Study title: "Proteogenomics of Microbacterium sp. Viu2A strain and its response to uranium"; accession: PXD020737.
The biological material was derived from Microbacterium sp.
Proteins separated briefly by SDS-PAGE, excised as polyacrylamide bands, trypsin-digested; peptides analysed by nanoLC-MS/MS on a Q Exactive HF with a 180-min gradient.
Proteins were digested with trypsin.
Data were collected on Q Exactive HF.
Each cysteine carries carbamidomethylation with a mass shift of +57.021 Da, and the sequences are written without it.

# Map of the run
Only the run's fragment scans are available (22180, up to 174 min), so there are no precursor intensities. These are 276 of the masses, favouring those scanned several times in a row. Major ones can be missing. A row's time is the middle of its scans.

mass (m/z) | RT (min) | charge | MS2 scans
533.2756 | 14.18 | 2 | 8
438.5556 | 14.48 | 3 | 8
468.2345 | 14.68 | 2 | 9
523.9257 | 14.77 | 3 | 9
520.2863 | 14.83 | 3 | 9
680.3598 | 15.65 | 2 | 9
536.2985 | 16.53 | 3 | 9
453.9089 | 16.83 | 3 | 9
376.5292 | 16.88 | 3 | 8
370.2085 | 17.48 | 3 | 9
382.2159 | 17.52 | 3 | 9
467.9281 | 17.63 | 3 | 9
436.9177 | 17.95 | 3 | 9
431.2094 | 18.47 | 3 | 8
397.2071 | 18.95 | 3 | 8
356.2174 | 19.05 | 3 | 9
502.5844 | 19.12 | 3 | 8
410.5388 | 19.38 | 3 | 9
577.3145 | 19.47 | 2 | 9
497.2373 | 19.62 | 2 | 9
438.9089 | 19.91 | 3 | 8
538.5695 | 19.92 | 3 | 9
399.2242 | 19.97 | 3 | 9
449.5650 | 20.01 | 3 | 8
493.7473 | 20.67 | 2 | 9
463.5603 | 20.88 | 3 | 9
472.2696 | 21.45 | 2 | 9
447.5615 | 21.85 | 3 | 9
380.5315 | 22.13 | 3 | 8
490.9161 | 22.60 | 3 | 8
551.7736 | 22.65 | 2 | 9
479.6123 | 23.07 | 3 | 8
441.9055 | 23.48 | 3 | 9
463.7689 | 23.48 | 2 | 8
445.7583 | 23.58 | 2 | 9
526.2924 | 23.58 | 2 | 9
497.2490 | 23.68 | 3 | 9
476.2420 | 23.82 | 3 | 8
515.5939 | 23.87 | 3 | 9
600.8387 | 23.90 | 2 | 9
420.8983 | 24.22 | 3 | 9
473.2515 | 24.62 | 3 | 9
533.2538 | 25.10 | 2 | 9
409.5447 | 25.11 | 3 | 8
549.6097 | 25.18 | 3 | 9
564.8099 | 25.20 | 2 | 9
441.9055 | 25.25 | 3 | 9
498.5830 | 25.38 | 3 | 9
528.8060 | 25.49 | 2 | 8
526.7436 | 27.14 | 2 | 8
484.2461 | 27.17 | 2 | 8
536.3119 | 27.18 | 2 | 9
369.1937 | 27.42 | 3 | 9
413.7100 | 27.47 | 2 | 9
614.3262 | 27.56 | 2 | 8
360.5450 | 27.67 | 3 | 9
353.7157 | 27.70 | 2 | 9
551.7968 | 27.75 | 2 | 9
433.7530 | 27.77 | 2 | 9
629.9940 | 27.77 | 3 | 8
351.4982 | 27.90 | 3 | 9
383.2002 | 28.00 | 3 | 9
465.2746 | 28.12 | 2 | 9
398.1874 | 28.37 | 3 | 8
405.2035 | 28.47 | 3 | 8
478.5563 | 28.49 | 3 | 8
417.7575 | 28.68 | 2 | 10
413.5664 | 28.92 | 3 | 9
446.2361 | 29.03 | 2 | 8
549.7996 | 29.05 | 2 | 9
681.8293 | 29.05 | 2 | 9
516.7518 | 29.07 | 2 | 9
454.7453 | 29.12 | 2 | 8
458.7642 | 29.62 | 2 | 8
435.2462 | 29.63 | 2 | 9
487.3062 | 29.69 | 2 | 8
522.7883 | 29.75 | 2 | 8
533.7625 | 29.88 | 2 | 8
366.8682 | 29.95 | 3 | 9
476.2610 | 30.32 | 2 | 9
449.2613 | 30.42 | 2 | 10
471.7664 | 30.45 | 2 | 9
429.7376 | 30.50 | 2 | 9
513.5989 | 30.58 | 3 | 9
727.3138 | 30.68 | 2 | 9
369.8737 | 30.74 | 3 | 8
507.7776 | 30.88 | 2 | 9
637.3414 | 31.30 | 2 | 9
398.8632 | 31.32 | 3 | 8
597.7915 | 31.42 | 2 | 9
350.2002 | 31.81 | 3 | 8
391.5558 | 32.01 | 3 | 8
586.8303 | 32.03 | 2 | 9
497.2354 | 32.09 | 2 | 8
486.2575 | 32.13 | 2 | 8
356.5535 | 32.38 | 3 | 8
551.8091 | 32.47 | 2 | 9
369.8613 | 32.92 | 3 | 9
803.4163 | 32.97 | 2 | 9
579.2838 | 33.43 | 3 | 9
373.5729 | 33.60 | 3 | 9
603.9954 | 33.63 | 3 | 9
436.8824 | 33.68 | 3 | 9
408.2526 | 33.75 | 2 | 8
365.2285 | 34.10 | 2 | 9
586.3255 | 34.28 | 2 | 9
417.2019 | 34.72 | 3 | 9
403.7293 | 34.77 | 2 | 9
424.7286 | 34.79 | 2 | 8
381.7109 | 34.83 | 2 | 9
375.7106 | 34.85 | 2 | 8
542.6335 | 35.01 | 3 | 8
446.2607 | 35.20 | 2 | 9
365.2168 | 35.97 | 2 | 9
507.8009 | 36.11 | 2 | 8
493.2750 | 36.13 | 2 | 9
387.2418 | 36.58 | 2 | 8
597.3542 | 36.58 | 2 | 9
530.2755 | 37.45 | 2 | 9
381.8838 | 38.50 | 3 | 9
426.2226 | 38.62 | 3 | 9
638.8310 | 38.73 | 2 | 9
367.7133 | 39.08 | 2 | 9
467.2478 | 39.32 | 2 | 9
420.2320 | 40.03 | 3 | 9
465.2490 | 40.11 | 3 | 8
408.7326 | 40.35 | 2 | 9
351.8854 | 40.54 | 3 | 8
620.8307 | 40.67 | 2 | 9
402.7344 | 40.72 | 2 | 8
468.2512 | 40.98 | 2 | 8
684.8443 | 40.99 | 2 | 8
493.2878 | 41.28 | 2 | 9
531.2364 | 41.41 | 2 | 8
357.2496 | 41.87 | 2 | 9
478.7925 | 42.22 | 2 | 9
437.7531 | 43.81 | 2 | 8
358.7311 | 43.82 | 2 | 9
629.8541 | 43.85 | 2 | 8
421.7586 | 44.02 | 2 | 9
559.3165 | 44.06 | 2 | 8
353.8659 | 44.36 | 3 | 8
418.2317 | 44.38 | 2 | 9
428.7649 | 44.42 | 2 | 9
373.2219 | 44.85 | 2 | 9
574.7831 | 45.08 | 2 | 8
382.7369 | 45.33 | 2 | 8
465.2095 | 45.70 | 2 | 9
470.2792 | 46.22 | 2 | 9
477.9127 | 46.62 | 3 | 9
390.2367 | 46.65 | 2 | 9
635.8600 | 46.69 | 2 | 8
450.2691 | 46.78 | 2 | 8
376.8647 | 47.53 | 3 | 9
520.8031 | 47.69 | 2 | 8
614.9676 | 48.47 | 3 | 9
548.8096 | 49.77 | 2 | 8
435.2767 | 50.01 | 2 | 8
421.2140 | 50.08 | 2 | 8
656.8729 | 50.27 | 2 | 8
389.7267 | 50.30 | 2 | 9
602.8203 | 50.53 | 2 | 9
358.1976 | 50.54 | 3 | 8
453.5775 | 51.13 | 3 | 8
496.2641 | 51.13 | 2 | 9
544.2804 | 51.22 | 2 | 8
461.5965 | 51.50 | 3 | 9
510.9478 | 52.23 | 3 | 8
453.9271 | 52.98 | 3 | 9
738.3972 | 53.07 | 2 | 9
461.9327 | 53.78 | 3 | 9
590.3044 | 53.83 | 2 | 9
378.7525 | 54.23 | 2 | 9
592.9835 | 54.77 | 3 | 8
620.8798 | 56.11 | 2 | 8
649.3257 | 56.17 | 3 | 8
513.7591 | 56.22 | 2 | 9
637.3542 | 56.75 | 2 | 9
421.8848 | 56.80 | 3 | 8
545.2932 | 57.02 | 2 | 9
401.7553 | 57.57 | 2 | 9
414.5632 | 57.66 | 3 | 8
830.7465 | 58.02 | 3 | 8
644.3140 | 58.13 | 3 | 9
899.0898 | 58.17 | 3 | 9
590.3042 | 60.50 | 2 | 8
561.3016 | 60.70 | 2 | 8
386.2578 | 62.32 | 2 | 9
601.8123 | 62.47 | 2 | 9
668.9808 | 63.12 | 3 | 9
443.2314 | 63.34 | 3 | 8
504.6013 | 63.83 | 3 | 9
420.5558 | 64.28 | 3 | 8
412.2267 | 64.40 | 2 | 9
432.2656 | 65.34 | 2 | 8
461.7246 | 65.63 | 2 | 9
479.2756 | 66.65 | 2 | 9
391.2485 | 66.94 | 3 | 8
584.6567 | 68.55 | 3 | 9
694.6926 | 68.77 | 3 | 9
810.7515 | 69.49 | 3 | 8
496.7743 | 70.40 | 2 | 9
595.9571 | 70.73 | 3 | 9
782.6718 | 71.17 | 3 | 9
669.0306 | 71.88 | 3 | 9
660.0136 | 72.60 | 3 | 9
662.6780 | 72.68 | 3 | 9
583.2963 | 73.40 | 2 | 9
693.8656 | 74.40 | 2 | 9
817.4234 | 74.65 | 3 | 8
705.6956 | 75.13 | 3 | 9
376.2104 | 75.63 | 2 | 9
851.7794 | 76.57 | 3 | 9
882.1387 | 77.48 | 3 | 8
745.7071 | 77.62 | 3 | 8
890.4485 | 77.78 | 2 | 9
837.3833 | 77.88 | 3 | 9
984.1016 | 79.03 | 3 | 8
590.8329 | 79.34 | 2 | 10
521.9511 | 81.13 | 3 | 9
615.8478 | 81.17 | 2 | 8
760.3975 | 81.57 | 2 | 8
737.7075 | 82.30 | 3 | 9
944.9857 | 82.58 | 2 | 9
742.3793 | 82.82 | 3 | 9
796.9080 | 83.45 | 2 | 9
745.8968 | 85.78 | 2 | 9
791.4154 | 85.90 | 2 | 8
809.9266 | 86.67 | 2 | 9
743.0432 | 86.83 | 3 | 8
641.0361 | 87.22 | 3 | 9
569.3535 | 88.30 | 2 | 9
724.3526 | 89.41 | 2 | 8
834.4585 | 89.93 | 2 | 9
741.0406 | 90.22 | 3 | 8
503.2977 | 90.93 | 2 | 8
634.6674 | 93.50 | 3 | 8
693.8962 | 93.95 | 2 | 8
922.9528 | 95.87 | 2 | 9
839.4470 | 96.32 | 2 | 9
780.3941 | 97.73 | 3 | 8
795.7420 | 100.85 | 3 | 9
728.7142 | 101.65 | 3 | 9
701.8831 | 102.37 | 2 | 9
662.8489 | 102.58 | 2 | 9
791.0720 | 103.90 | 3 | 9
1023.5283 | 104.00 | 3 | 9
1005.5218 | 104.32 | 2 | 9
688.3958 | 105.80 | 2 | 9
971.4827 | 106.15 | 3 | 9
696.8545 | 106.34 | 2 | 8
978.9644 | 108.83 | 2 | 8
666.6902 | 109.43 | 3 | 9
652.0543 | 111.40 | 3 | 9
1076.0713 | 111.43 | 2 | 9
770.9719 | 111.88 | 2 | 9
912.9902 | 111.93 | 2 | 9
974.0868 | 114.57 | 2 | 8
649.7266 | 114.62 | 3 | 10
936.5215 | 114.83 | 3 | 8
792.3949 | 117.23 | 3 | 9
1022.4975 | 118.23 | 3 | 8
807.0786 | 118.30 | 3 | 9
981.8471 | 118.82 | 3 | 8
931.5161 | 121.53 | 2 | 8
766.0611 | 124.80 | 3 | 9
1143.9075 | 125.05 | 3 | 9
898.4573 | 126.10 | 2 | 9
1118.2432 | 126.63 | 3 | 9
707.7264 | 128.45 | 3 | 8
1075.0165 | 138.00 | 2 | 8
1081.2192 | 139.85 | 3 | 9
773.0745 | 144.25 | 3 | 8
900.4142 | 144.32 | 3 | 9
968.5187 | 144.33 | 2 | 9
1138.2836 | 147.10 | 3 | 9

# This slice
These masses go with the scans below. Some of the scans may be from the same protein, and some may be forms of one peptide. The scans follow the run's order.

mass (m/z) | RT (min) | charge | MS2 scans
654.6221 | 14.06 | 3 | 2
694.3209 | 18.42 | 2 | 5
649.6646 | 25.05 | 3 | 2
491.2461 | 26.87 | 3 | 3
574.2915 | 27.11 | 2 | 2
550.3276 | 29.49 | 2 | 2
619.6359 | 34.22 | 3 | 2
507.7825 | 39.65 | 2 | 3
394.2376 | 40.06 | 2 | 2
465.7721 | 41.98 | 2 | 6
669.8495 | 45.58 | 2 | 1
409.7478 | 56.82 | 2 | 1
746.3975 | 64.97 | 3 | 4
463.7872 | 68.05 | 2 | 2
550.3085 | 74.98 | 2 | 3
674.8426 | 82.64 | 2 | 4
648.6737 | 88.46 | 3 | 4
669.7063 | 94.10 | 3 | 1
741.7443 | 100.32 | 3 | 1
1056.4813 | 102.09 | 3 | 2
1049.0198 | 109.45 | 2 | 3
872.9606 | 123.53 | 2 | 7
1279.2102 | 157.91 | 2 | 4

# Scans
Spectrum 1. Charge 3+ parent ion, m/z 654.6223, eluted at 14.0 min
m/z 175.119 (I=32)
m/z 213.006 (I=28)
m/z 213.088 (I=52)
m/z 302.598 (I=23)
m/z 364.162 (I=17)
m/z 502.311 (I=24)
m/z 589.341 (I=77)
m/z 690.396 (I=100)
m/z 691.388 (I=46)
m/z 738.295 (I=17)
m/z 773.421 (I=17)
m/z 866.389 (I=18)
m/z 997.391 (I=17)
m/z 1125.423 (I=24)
Peak annotations: 175.119: y(1) +R, 502.311: y(4) +AQK, 589.341: y(5) +S, 690.396: y(6) +T, 866.389: y(15)++, 1125.423: b(10), 213.088: b(2)-H2O, 364.162: PEH internal
Peptide matches: {"[Acetyl]-STPEHASDEEM[Oxidation]TSAQKR": 0.90}
From: Multidrug transporter (NMQ05_17170, A0ACD4B5H9, Microbacterium maritypicum)

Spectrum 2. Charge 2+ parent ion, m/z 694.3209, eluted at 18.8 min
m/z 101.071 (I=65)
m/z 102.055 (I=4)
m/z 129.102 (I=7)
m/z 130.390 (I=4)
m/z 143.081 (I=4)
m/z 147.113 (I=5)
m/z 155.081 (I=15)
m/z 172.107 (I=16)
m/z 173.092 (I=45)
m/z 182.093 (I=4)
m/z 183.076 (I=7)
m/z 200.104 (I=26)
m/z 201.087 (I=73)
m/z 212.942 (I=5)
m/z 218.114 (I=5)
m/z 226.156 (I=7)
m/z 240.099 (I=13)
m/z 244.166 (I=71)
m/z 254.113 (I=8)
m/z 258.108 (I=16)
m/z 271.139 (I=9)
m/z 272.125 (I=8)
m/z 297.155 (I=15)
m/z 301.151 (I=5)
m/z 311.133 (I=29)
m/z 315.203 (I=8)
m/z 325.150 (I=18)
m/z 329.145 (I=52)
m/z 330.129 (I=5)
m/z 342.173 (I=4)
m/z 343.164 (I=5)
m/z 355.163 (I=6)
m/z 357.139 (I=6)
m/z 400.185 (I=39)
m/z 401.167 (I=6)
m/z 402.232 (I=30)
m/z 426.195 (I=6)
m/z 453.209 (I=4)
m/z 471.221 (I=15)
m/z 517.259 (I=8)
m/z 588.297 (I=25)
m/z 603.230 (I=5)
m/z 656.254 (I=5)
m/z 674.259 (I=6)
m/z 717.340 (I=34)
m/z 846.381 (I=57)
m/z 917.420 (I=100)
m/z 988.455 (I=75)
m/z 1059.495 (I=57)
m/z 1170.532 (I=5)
Peak annotations: 147.113: y(1) +K, 244.166: y(2) +P, 315.203: y(3) +A, 402.232: y(4) +S, 517.259: y(5) +D, 588.297: y(6) +A, 717.340: y(7) +E, 846.381: y(8) +E, 917.420: y(9) +A, 988.455: y(10) +A, 1059.495: y(11) +A, 201.087: b(2) +AE, 329.145: b(3) +Q, 400.185: b(4) +A, 471.221: b(5) +A, 129.102: y(1)-H2O, 226.156: y(2)-H2O, 1170.532: y(12)-NH3, 183.076: b(2)-H2O, 311.133: b(3)-H2O, 453.209: b(5)-H2O, 173.092: a(2), 301.151: a(3), 143.081: AA internal, 172.107: QA-CO internal, 200.104: QA internal, 240.099: EQ-H2O internal, 254.113: AAE-H2O internal, 258.108: EQ internal, 271.139: QAA internal, 272.125: AAE internal, 330.129: AEE internal, 401.167: AAEE internal, 101.071: imm(Q), 102.055: imm(E)
Peptide matches: {"AEQAAAEEADSAPK": 0.99}
From: DNA repair ATPase (MLI01_19190, A0A4Y4B9R2, Microbacterium maritypicum)

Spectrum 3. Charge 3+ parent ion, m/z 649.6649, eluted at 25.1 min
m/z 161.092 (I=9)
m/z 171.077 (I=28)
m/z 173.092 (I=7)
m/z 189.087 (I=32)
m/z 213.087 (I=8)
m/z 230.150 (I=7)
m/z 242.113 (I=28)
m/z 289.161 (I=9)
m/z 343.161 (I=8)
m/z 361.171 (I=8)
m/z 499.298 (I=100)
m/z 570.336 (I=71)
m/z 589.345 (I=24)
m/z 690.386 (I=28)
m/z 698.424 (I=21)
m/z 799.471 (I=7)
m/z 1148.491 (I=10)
Peak annotations: 289.161: y(3) +GGR, 499.298: y(5) +PL, 570.336: y(6) +A, 698.424: y(7) +K, 799.471: y(8) +T, 189.087: b(2) +ST, 361.171: b(4) +AT, 1148.491: b(11), 171.077: b(2)-H2O, 242.113: b(3)-H2O, 343.161: b(4)-H2O, 161.092: a(2), 173.092: TA internal, 230.150: TK internal
Peptide matches: {"STATLSKDDNDTKAPLGGR": 0.90}
From: Cytochrome bc1 complex cytochrome b subunit (F6W70_10200, A0AAD3X5L8, Microbacterium maritypicum)

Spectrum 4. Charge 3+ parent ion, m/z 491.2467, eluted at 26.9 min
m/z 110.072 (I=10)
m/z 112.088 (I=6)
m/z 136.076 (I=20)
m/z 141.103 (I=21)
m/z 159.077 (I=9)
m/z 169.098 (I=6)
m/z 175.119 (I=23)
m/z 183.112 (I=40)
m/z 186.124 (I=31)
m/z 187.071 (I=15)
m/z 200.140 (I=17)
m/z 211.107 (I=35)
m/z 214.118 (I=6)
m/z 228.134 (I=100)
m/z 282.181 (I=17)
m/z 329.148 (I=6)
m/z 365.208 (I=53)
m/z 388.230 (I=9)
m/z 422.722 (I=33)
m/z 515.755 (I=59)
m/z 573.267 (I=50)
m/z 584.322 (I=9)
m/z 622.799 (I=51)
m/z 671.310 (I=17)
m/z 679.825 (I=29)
Peak annotations: 175.119: y(1) +R, 388.230: y(4) +GVG, 365.208: y(7)++ +QGR, 422.722: y(8)++ +D, 515.755: y(10)++ +AD, 573.267: y(11)++ +D, 622.799: y(12)++ +V, 679.825: y(13)++ +N, 228.134: b(2) +IN, 584.322: y(6)-NH3, 671.310: y(13)-NH3++, 211.107: b(2)-NH3, 200.140: a(2), 159.077: DA-CO internal, 186.124: NV-CO internal, 187.071: DA internal, 214.118: NV internal, 329.148: NVD internal, 112.088: imm(R-NH3)
Peptide matches: {"INVDADDQGRGVGR": 0.99}
From: N-acetyltransferase (F6W70_14465, A0A4Y4B3V7, Microbacterium maritypicum)

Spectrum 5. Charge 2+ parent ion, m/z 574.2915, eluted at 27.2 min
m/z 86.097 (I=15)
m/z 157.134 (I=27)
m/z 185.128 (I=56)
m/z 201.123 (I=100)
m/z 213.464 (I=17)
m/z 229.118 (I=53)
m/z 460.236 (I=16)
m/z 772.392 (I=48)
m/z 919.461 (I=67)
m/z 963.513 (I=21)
Peak annotations: 772.392: y(7), 919.461: y(8) +F, 460.236: y(8)++, 229.118: b(2) +VE, 201.123: a(2)
Peptide matches: {"VEFDAERGPK": 0.60}
From: Cold-shock protein (NMQ05_01590, A0ACD4B760, Microbacterium maritypicum), if the peptide is right

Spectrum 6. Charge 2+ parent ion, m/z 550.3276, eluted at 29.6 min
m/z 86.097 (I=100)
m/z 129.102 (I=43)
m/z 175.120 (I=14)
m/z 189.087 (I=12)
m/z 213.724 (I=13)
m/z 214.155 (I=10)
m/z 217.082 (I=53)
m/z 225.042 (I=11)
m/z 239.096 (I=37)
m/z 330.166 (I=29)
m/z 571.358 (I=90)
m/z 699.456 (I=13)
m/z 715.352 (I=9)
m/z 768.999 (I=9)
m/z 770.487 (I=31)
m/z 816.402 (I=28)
Peak annotations: 175.120: y(1) +R, 571.358: y(5), 699.456: y(6) +K, 770.487: y(7) +A, 217.082: b(2) +SE, 330.166: b(3) +I, 189.087: a(2), 86.097: imm(L/I)
Peptide matches: {"SEIAKPVLSR": 0.99}
From: Uroporphyrinogen-III synthase (NMQ05_16295, A0ACD4B4N8, Microbacterium maritypicum)

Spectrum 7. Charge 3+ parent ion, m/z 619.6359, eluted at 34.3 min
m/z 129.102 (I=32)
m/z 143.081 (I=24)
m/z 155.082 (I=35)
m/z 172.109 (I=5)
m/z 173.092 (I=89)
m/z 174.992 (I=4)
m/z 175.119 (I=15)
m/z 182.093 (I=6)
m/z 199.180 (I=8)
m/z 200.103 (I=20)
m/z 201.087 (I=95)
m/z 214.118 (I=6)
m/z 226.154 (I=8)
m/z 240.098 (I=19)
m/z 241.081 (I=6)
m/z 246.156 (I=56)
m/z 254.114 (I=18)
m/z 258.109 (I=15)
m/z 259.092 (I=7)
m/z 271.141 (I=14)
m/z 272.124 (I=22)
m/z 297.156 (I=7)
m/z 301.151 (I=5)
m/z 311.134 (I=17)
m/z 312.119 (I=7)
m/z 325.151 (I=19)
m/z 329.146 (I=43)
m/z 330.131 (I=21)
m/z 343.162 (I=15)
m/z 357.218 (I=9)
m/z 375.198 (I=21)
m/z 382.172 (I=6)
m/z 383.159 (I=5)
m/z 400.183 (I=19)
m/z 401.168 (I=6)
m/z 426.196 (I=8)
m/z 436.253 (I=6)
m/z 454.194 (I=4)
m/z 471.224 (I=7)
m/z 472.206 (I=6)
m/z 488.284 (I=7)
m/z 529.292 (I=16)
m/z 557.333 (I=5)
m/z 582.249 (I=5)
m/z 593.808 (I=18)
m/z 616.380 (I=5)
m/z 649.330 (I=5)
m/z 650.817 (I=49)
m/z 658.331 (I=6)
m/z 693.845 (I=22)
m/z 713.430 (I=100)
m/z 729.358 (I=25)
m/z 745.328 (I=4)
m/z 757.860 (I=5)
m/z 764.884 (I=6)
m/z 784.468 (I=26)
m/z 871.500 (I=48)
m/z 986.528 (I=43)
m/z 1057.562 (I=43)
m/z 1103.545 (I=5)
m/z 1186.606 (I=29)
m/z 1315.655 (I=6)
Relative to scan 2, the neutral mass is about 469.26 Da heavier. Shared peaks include scan 2's b(2), b(3), b(4) and b(5). Shifted by that mass: scan 2's y(1) to 616.380 (y(5) here), y(2) to 713.430 (y(6) here), y(3) to 784.468 (y(7) here), y(4) to 871.500 (y(8) here), y(5) to 986.528 (y(9) here).
Peak annotations: 175.119: y(1) +R, 246.156: y(2) +A, 375.198: y(3) +E, 488.284: y(4) +I, 616.380: y(5) +K, 713.430: y(6) +P, 357.218: y(6)++, 784.468: y(7) +A, 871.500: y(8) +S, 436.253: y(8)++, 986.528: y(9) +D, 1057.562: y(10) +A, 529.292: y(10)++, 1186.606: y(11) +E, 593.808: y(11)++, 1315.655: y(12) +E, 658.331: y(12)++, 693.845: y(13)++ +A, 729.358: y(14)++ +A, 764.884: y(15)++ +A, 201.087: b(2) +AE, 329.146: b(3) +Q, 400.183: b(4) +A, 471.224: b(5) +A, 649.330: y(12)-H2O++, 311.134: b(3)-H2O, 312.119: b(3)-NH3, 382.172: b(4)-H2O, 383.159: b(4)-NH3, 454.194: b(5)-NH3, 173.092: a(2), 301.151: a(3), 143.081: AA internal, 172.109: QA-CO internal, 200.103: QA internal, 214.118: AAA internal, 226.154: PK internal, 240.098: EQ-H2O internal, 241.081: EE-H2O internal, 254.114: AAE-H2O internal, 258.109: EQ internal, 259.092: EE internal, 271.141: QAA internal, 272.124: AAE internal, 330.131: AEE internal, 343.162: AAAE internal, 401.168: AAEE internal
Peptide matches: {"AEQAAAEEADSAPKIEAR": 0.99}
From: DNA repair ATPase (MLI01_19190, A0A4Y4B9R2, Microbacterium maritypicum)

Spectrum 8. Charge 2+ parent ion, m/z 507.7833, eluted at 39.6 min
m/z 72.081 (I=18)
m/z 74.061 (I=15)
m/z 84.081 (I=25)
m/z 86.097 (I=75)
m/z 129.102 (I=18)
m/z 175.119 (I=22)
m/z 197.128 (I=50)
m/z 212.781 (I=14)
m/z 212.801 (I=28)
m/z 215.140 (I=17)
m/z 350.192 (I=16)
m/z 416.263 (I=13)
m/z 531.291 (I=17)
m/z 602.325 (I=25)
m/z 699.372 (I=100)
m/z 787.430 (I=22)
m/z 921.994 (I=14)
Peak annotations: 175.119: y(1) +R, 416.263: y(3) +LQ, 531.291: y(4) +D, 602.325: y(5) +A, 699.372: y(6) +P, 350.192: y(6)++, 215.140: b(2) +IT, 197.128: b(2)-H2O, 74.061: imm(T), 86.097: imm(L/I)
Peptide matches: {"ITTPADLQR": 0.99}
From: Bifunctional enzyme IspD/IspF (ispDF, A0AAD3ZZ30, Microbacterium maritypicum)

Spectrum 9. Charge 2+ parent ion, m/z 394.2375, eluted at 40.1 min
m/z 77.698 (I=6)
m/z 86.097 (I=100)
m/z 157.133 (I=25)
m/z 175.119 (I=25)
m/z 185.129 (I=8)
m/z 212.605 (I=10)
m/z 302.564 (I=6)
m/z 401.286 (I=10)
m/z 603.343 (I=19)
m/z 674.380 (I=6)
Peak annotations: 175.119: y(1) +R, 401.286: y(3) +LI, 603.343: y(5) +SD, 674.380: y(6) +A, 185.129: b(2) +IA, 157.133: a(2), 86.097: imm(L/I)
Peptide matches: {"IASDLIR": 0.98}
From: M20/M25/M40 family metallo-hydrolase (NMQ05_09200, A0ACD4BAY0, Microbacterium maritypicum)

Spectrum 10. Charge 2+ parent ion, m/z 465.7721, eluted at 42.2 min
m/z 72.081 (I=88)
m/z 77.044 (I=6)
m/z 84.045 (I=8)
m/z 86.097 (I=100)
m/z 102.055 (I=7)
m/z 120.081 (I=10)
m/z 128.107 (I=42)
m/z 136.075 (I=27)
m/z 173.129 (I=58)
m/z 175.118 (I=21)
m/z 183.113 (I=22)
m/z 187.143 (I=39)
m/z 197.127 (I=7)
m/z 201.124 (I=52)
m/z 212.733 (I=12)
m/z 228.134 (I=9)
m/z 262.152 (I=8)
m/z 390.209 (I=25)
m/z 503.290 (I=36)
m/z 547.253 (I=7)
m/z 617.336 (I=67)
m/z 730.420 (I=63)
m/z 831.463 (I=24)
Peak annotations: 175.118: y(1) +R, 262.152: y(2) +S, 390.209: y(3) +Q, 503.290: y(4) +L, 617.336: y(5) +N, 730.420: y(6) +I, 831.463: y(7) +T, 201.124: b(2) +VT, 183.113: b(2)-H2O, 173.129: a(2), 228.134: IN internal, 72.081: imm(V), 84.045: imm(Q-NH3), 86.097: imm(L/I)
Peptide matches: {"VTINLQSR": 0.99}
From: Cytochrome c oxidase subunit II (coxB, A0ACD4B9L5, Microbacterium maritypicum)

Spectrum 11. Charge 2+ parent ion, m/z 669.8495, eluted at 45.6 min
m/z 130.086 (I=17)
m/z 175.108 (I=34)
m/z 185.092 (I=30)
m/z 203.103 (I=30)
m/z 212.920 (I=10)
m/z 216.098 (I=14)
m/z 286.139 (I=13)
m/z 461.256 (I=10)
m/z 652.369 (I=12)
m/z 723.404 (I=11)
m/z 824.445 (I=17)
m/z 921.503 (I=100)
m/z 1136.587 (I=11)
Peak annotations: 652.369: y(6), 723.404: y(7) +A, 824.445: y(8) +T, 921.503: y(9) +P, 461.256: y(9)++, 1136.587: y(11) +TN, 203.103: b(2) +TT, 130.086: y(1)-NH3, 185.092: b(2)-H2O, 286.139: b(3)-H2O, 175.108: a(2), 216.098: TN internal
Peptide matches: {"TTTNPTALTAGYK": 0.90}
From: M20/M25/M40 family metallo-hydrolase (NMQ05_09200, A0ACD4BAY0, Microbacterium maritypicum)

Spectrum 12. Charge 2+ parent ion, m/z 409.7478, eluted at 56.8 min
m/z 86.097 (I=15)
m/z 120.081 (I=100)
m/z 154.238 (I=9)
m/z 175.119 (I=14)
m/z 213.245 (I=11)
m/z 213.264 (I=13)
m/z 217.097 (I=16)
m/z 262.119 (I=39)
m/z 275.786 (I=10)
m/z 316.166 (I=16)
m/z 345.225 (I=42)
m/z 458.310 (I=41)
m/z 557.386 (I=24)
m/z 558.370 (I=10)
Peak annotations: 175.119: y(1) +R, 345.225: y(3) +VA, 458.310: y(4) +L, 557.386: y(5) +V, 262.119: b(2) +FN, 86.097: imm(L/I), 120.081: imm(F)
Peptide matches: {"FNVLVAR": 0.98}
From: Leucine--tRNA ligase (leuS, A0A4Y4B777, Microbacterium maritypicum)

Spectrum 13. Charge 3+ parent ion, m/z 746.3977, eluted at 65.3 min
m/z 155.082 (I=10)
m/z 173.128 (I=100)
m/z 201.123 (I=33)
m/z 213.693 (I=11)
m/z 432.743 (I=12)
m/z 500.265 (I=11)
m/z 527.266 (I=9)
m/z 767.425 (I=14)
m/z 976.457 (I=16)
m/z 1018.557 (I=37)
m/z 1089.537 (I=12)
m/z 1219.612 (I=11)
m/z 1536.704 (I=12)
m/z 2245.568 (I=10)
Peak annotations: 500.265: y(4), 767.425: y(7) +PAV, 432.743: y(8)++ +P, 1018.557: y(10) +PG
Peptide matches: {"SANEPTKPTPPVPGPPAVPMPR": 0.60}
From: DNA repair ATPase (MLI01_19190, A0A4Y4B9R2, Microbacterium maritypicum), if the peptide is right

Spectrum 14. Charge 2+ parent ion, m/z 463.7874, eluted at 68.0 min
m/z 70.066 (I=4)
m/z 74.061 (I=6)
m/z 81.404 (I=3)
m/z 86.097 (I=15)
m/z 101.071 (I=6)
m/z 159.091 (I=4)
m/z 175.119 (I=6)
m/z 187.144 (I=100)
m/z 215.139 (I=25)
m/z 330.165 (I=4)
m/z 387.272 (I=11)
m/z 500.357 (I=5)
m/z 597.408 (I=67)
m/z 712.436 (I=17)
Peak annotations: 175.119: y(1) +R, 387.272: y(3) +VL, 500.357: y(4) +I, 597.408: y(5) +P, 712.436: y(6) +D, 215.139: b(2) +TL, 330.165: b(3) +D, 74.061: a(1), 187.144: a(2), 70.066: imm(P), 86.097: imm(L/I)
Peptide matches: {"TLDPIVLR": 0.99}
From: non-specific serine/threonine protein kinase (MLI01_01260, A0A4Y4B0H0, Microbacterium maritypicum)

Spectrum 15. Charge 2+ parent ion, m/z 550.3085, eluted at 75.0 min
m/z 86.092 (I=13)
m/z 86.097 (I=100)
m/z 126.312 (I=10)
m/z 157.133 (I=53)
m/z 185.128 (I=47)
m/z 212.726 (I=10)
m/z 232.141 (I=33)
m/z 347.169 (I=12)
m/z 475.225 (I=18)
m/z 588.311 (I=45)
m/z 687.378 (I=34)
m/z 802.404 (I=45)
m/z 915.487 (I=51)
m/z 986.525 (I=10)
Peak annotations: 232.141: y(2) +GR, 347.169: y(3) +D, 475.225: y(4) +Q, 588.311: y(5) +L, 687.378: y(6) +V, 802.404: y(7) +D, 915.487: y(8) +L, 986.525: y(9) +A, 185.128: b(2) +LA, 157.133: a(2), 86.097: imm(L/I)
Peptide matches: {"LALDVLQDGR": 0.99}
From: Glycerol-3-phosphate dehydrogenase/oxidase (F6W70_07620, A0AAD3X6D5, Microbacterium maritypicum)

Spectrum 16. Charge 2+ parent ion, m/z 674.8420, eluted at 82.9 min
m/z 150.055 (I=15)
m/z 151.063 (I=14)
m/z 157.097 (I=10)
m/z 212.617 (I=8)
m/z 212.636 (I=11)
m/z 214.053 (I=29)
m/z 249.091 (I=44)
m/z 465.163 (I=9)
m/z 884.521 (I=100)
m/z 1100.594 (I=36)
Peak annotations: 884.521: y(8), 1100.594: y(10) +TD, 249.091: b(2) +TM[Oxidation], 465.163: b(4) +TD
Peptide matches: {"TM[Oxidation]TDPVADLLTR": 0.60}
From: Small ribosomal subunit protein uS8 (rpsH, A0A4Y4B6G3, Microbacterium maritypicum), if the peptide is right

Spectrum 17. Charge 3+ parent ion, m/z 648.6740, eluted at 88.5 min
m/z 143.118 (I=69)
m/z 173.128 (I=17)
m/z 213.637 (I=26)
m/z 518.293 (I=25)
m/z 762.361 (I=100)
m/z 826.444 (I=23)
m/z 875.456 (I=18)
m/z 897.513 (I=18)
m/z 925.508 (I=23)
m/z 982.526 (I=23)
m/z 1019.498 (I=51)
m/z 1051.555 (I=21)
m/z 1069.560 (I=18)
Peak annotations: 518.293: y(4), 762.361: y(6) +DE, 1019.498: y(9) +GSL, 826.444: b(8), 925.508: b(9) +V, 982.526: b(10) +G, 1069.560: b(11) +S, 1051.555: b(11)-H2O, 143.118: a(2), 897.513: a(9)
Peptide matches: {"GIVDRIDGVGSLDEITER": 0.90}
From: Adenylate kinase (adk, A0A4Y4B4T9, Microbacterium maritypicum)

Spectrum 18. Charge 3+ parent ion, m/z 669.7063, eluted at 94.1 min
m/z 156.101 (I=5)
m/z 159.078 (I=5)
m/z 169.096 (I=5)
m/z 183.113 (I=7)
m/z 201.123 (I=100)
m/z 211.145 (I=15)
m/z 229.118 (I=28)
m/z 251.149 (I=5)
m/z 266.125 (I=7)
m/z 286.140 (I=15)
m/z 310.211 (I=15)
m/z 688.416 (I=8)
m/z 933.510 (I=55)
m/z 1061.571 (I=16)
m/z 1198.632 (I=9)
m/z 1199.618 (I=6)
Peak annotations: 933.510: y(8), 1061.571: y(9) +Q, 1198.632: y(10) +H, 229.118: b(2) +DL, 286.140: b(3) +G, 201.123: a(2), 159.078: GT internal, 169.096: PA internal, 211.145: PL internal, 251.149: IH internal, 266.125: HQ internal, 310.211: PLV internal, 688.416: PLVIHQ internal
Peptide matches: {"DLGTPLVIHQPAYSILNR": 0.90}
From: L-glyceraldehyde 3-phosphate reductase (mgrA, A0ACD4B2X3, Microbacterium maritypicum)

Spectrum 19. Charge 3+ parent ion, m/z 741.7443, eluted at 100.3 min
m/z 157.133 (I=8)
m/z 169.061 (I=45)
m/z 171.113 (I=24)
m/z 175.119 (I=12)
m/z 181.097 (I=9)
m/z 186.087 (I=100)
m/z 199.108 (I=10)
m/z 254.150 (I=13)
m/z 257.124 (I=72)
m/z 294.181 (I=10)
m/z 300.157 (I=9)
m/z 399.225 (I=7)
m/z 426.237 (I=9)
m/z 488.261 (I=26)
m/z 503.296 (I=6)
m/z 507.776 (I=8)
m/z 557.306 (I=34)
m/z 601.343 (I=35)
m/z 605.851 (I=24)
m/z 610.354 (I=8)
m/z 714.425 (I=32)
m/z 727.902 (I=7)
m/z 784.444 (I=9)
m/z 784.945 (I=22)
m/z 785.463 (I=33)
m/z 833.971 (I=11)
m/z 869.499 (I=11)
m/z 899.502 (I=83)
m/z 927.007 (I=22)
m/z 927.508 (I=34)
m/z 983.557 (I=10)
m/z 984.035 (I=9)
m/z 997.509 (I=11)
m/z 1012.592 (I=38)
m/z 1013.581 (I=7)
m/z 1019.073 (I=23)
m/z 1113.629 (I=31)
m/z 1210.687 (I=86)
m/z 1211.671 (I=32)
Peak annotations: 175.119: y(1) +R, 503.296: y(4) +SLQ, 507.776: y(8)++, 557.306: y(9)++ +V, 727.902: y(12)++ +LLD, 784.444: y(13)++ +I, 833.971: y(14)++ +V, 869.499: y(15)++ +A, 927.007: y(16)++ +D, 983.557: y(17)++ +L, 1019.073: y(18)++ +A, 186.087: b(2) +GQ, 257.124: b(3) +A, 997.509: y(8)-NH3, 169.061: b(2)-NH3, 300.157: ALD internal, 399.225: LDAV internal, 784.945: y(13)++ isotope, 927.508: y(16)++ isotope
Peptide matches: {"GQALDAVILLDVPREESLQR isolated at M+1": 0.99}
From: Adenylate kinase (adk, A0A4Y4B4T9, Microbacterium maritypicum)

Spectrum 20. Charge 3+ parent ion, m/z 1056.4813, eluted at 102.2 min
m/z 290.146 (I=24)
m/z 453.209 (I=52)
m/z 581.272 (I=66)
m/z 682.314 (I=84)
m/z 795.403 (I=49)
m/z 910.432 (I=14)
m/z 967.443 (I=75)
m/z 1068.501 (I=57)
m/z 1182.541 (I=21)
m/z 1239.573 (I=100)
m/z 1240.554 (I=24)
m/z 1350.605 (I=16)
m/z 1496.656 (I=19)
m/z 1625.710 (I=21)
Peak annotations: 290.146: y(2) +DR, 453.209: y(3) +Y, 581.272: y(5) +GA, 682.314: y(6) +T, 795.403: y(7) +I, 910.432: y(8) +D, 967.443: y(9) +G, 1068.501: y(10) +T, 1182.541: y(11) +N, 1239.573: y(12) +G, 1496.656: y(14) +EQ, 1625.710: y(15) +E, 1350.605: y(13)-NH3
Peptide matches: {"VVSQSEYDSYLASLEEQGNTGDITGAYDR": 0.90}
From: Cytochrome c oxidase subunit II (coxB, A0ACD4B9L5, Microbacterium maritypicum)

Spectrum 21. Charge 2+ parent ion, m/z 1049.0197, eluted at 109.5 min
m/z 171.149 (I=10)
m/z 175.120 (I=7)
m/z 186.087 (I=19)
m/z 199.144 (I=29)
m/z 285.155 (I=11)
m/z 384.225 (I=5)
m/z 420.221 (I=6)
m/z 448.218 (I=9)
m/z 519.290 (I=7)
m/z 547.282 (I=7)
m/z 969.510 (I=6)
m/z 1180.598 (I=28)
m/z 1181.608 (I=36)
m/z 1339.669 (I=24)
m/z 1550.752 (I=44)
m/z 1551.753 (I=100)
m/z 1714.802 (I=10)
Peak annotations: 175.120: y(1) +R, 1180.598: y(10), 1550.752: y(14), 199.144: b(2) +VV, 384.225: b(4) +GQ, 547.282: b(5) +Y, 171.149: a(2), 519.290: a(5), 285.155: VGQ internal, 448.218: VGQY internal, 1181.608: y(10) isotope
Peptide matches: {"VVGQYPDGTPDEALAYFVR": 0.90}
From: DNA repair ATPase (MLI01_19190, A0A4Y4B9R2, Microbacterium maritypicum)

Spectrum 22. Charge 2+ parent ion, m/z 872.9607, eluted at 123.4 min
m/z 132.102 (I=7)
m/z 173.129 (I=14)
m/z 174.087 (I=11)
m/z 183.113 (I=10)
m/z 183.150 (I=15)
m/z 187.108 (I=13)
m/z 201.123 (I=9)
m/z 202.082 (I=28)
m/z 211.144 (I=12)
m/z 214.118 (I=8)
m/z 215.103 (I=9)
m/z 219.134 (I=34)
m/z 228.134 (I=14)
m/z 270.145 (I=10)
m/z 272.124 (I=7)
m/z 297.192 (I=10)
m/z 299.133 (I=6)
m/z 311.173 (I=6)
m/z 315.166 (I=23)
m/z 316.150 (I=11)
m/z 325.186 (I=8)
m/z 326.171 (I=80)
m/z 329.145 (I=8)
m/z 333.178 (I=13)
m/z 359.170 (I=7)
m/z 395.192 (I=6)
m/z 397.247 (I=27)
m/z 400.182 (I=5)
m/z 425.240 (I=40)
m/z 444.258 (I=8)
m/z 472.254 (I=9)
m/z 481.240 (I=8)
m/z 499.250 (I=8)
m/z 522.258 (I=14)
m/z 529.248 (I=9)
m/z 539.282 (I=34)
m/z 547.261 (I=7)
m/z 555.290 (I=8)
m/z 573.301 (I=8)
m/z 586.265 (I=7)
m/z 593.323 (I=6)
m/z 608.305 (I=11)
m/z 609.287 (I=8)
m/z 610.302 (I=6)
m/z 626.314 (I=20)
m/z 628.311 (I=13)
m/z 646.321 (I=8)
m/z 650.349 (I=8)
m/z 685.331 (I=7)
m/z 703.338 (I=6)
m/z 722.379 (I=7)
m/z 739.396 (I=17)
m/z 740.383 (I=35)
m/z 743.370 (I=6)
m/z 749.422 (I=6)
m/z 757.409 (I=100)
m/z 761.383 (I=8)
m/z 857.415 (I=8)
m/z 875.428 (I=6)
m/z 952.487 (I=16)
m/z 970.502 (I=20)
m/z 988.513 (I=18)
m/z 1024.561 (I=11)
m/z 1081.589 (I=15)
Peak annotations: 132.102: y(1) +I, 219.134: y(2) +S, 333.178: y(3) +N, 757.409: y(7), 1024.561: y(10) +PGI, 1081.589: y(11) +G, 228.134: b(3) +GAV, 315.166: b(4) +S, 875.428: b(10), 988.513: b(11) +I, 201.123: y(2)-H2O, 316.150: y(3)-NH3, 739.396: y(7)-H2O, 740.383: y(7)-NH3, 499.250: b(6)-H2O, 646.321: b(7)-H2O, 703.338: b(8)-H2O, 857.415: b(10)-H2O, 970.502: b(11)-H2O, 325.186: GPGI internal, 326.171: PLD internal, 329.145: DVN internal, 359.170: FGPG internal, 425.240: PLDV internal, 539.282: PLDVN internal, 626.314: PLDVNS internal
Peptide matches: {"GAVSTTFGPGIPLDVNSI": 0.99}
From: 50S ribosomal protein L1 (rplA, A0ACD4B4H9, Microbacterium maritypicum)

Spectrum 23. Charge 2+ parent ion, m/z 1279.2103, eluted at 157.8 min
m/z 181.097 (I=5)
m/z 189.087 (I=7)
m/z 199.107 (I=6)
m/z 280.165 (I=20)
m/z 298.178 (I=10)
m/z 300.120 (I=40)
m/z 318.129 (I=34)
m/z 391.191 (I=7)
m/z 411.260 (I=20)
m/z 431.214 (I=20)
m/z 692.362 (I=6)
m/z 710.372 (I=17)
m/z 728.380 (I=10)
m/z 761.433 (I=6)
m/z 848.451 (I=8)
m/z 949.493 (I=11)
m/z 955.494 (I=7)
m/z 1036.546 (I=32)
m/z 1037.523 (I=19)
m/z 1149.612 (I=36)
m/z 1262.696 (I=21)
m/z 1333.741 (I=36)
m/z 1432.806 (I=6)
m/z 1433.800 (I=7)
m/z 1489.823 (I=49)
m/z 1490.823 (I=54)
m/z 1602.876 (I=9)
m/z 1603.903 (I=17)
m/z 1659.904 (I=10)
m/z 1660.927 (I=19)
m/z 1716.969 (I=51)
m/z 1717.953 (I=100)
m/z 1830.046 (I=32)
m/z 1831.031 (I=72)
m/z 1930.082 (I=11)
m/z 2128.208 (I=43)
Peak annotations: 391.191: y(3) +TDR, 848.451: y(8), 949.493: y(9) +T, 1036.546: y(10) +S, 1149.612: y(11) +L, 1262.696: y(12) +I, 1333.741: y(13) +A, 1432.806: y(14) +V, 1489.823: y(15) +G, 1602.876: y(16) +L, 1659.904: y(17) +G, 1716.969: y(18) +G, 1830.046: y(19) +L, 189.087: b(2) +ST, 318.129: b(3) +E, 431.214: b(4) +L, 728.380: b(7) +PTV, 955.494: b(10) +LGG, 300.120: b(3)-H2O, 710.372: b(7)-H2O, 181.097: PT-H2O internal, 199.107: PT internal, 280.165: PTV-H2O internal, 298.178: PTV internal, 411.260: LPTV internal, 1433.800: y(14) isotope, 1490.823: y(15) isotope
Peptide matches: {"STELPTVLGGLGVAILSTSSGLLTDR": 0.99}
From: Small ribosomal subunit protein uS8 (rpsH, A0A4Y4B6G3, Microbacterium maritypicum)

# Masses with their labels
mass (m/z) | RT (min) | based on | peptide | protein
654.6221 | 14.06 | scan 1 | [Acetyl]-STPEHASDEEM[Oxidation]TSAQKR | Multidrug transporter (A0ACD4B5H9)
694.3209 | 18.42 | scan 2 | AEQAAAEEADSAPK | DNA repair ATPase (A0A4Y4B9R2)
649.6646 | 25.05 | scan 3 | STATLSKDDNDTKAPLGGR | Cytochrome bc1 complex cytochrome b subunit (A0AAD3X5L8)
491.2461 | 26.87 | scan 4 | INVDADDQGRGVGR | N-acetyltransferase (A0A4Y4B3V7)
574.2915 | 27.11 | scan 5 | VEFDAERGPK (uncertain) | Cold-shock protein (A0ACD4B760), if the peptide is right
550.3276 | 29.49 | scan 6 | SEIAKPVLSR | Uroporphyrinogen-III synthase (A0ACD4B4N8)
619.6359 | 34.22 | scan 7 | AEQAAAEEADSAPKIEAR | DNA repair ATPase (A0A4Y4B9R2)
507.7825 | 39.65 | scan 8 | ITTPADLQR | ispDF
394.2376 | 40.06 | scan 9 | IASDLIR | M20/M25/M40 family metallo-hydrolase (A0ACD4BAY0)
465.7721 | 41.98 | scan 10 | VTINLQSR | coxB
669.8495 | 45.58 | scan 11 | TTTNPTALTAGYK | M20/M25/M40 family metallo-hydrolase (A0ACD4BAY0)
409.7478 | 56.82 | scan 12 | FNVLVAR | leuS
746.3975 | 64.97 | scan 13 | SANEPTKPTPPVPGPPAVPMPR (uncertain) | DNA repair ATPase (A0A4Y4B9R2), if the peptide is right
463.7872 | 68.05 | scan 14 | TLDPIVLR | non-specific serine/threonine protein kinase (A0A4Y4B0H0)
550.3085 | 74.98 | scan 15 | LALDVLQDGR | Glycerol-3-phosphate dehydrogenase/oxidase (A0AAD3X6D5)
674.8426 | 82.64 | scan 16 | TM[Oxidation]TDPVADLLTR (uncertain) | rpsH, if the peptide is right
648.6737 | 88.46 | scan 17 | GIVDRIDGVGSLDEITER | adk
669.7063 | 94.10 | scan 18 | DLGTPLVIHQPAYSILNR | mgrA
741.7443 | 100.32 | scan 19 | GQALDAVILLDVPREESLQR isolated at M+1 | adk
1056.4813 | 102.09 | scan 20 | VVSQSEYDSYLASLEEQGNTGDITGAYDR | coxB
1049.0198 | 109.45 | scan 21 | VVGQYPDGTPDEALAYFVR | DNA repair ATPase (A0A4Y4B9R2)
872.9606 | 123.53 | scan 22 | GAVSTTFGPGIPLDVNSI | rplA
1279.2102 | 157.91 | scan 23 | STELPTVLGGLGVAILSTSSGLLTDR | rpsH

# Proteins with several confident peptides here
- Scans 2, 7 and 21: 3 peptides of DNA repair ATPase (MLI01_19190, A0A4Y4B9R2, Microbacterium maritypicum). These scans cover residues 66-84 and 309-326 of its 450 residues. Scan 13 may belong here too.
- Scans 9 and 11: 2 peptides of M20/M25/M40 family metallo-hydrolase (NMQ05_09200, A0ACD4BAY0, Microbacterium maritypicum). These scans cover residues 12-18 and 282-294 of its 431 residues.
- Scans 10 and 20: 2 peptides of Cytochrome c oxidase subunit II (coxB, A0ACD4B9L5, Microbacterium maritypicum). These scans cover residues 191-198 and 254-282 of its 300 residues.
- Scans 17 and 19: 2 peptides of Adenylate kinase (adk, A0A4Y4B4T9, Microbacterium maritypicum). These scans cover residues 108-127 and 167-184 of its 201 residues.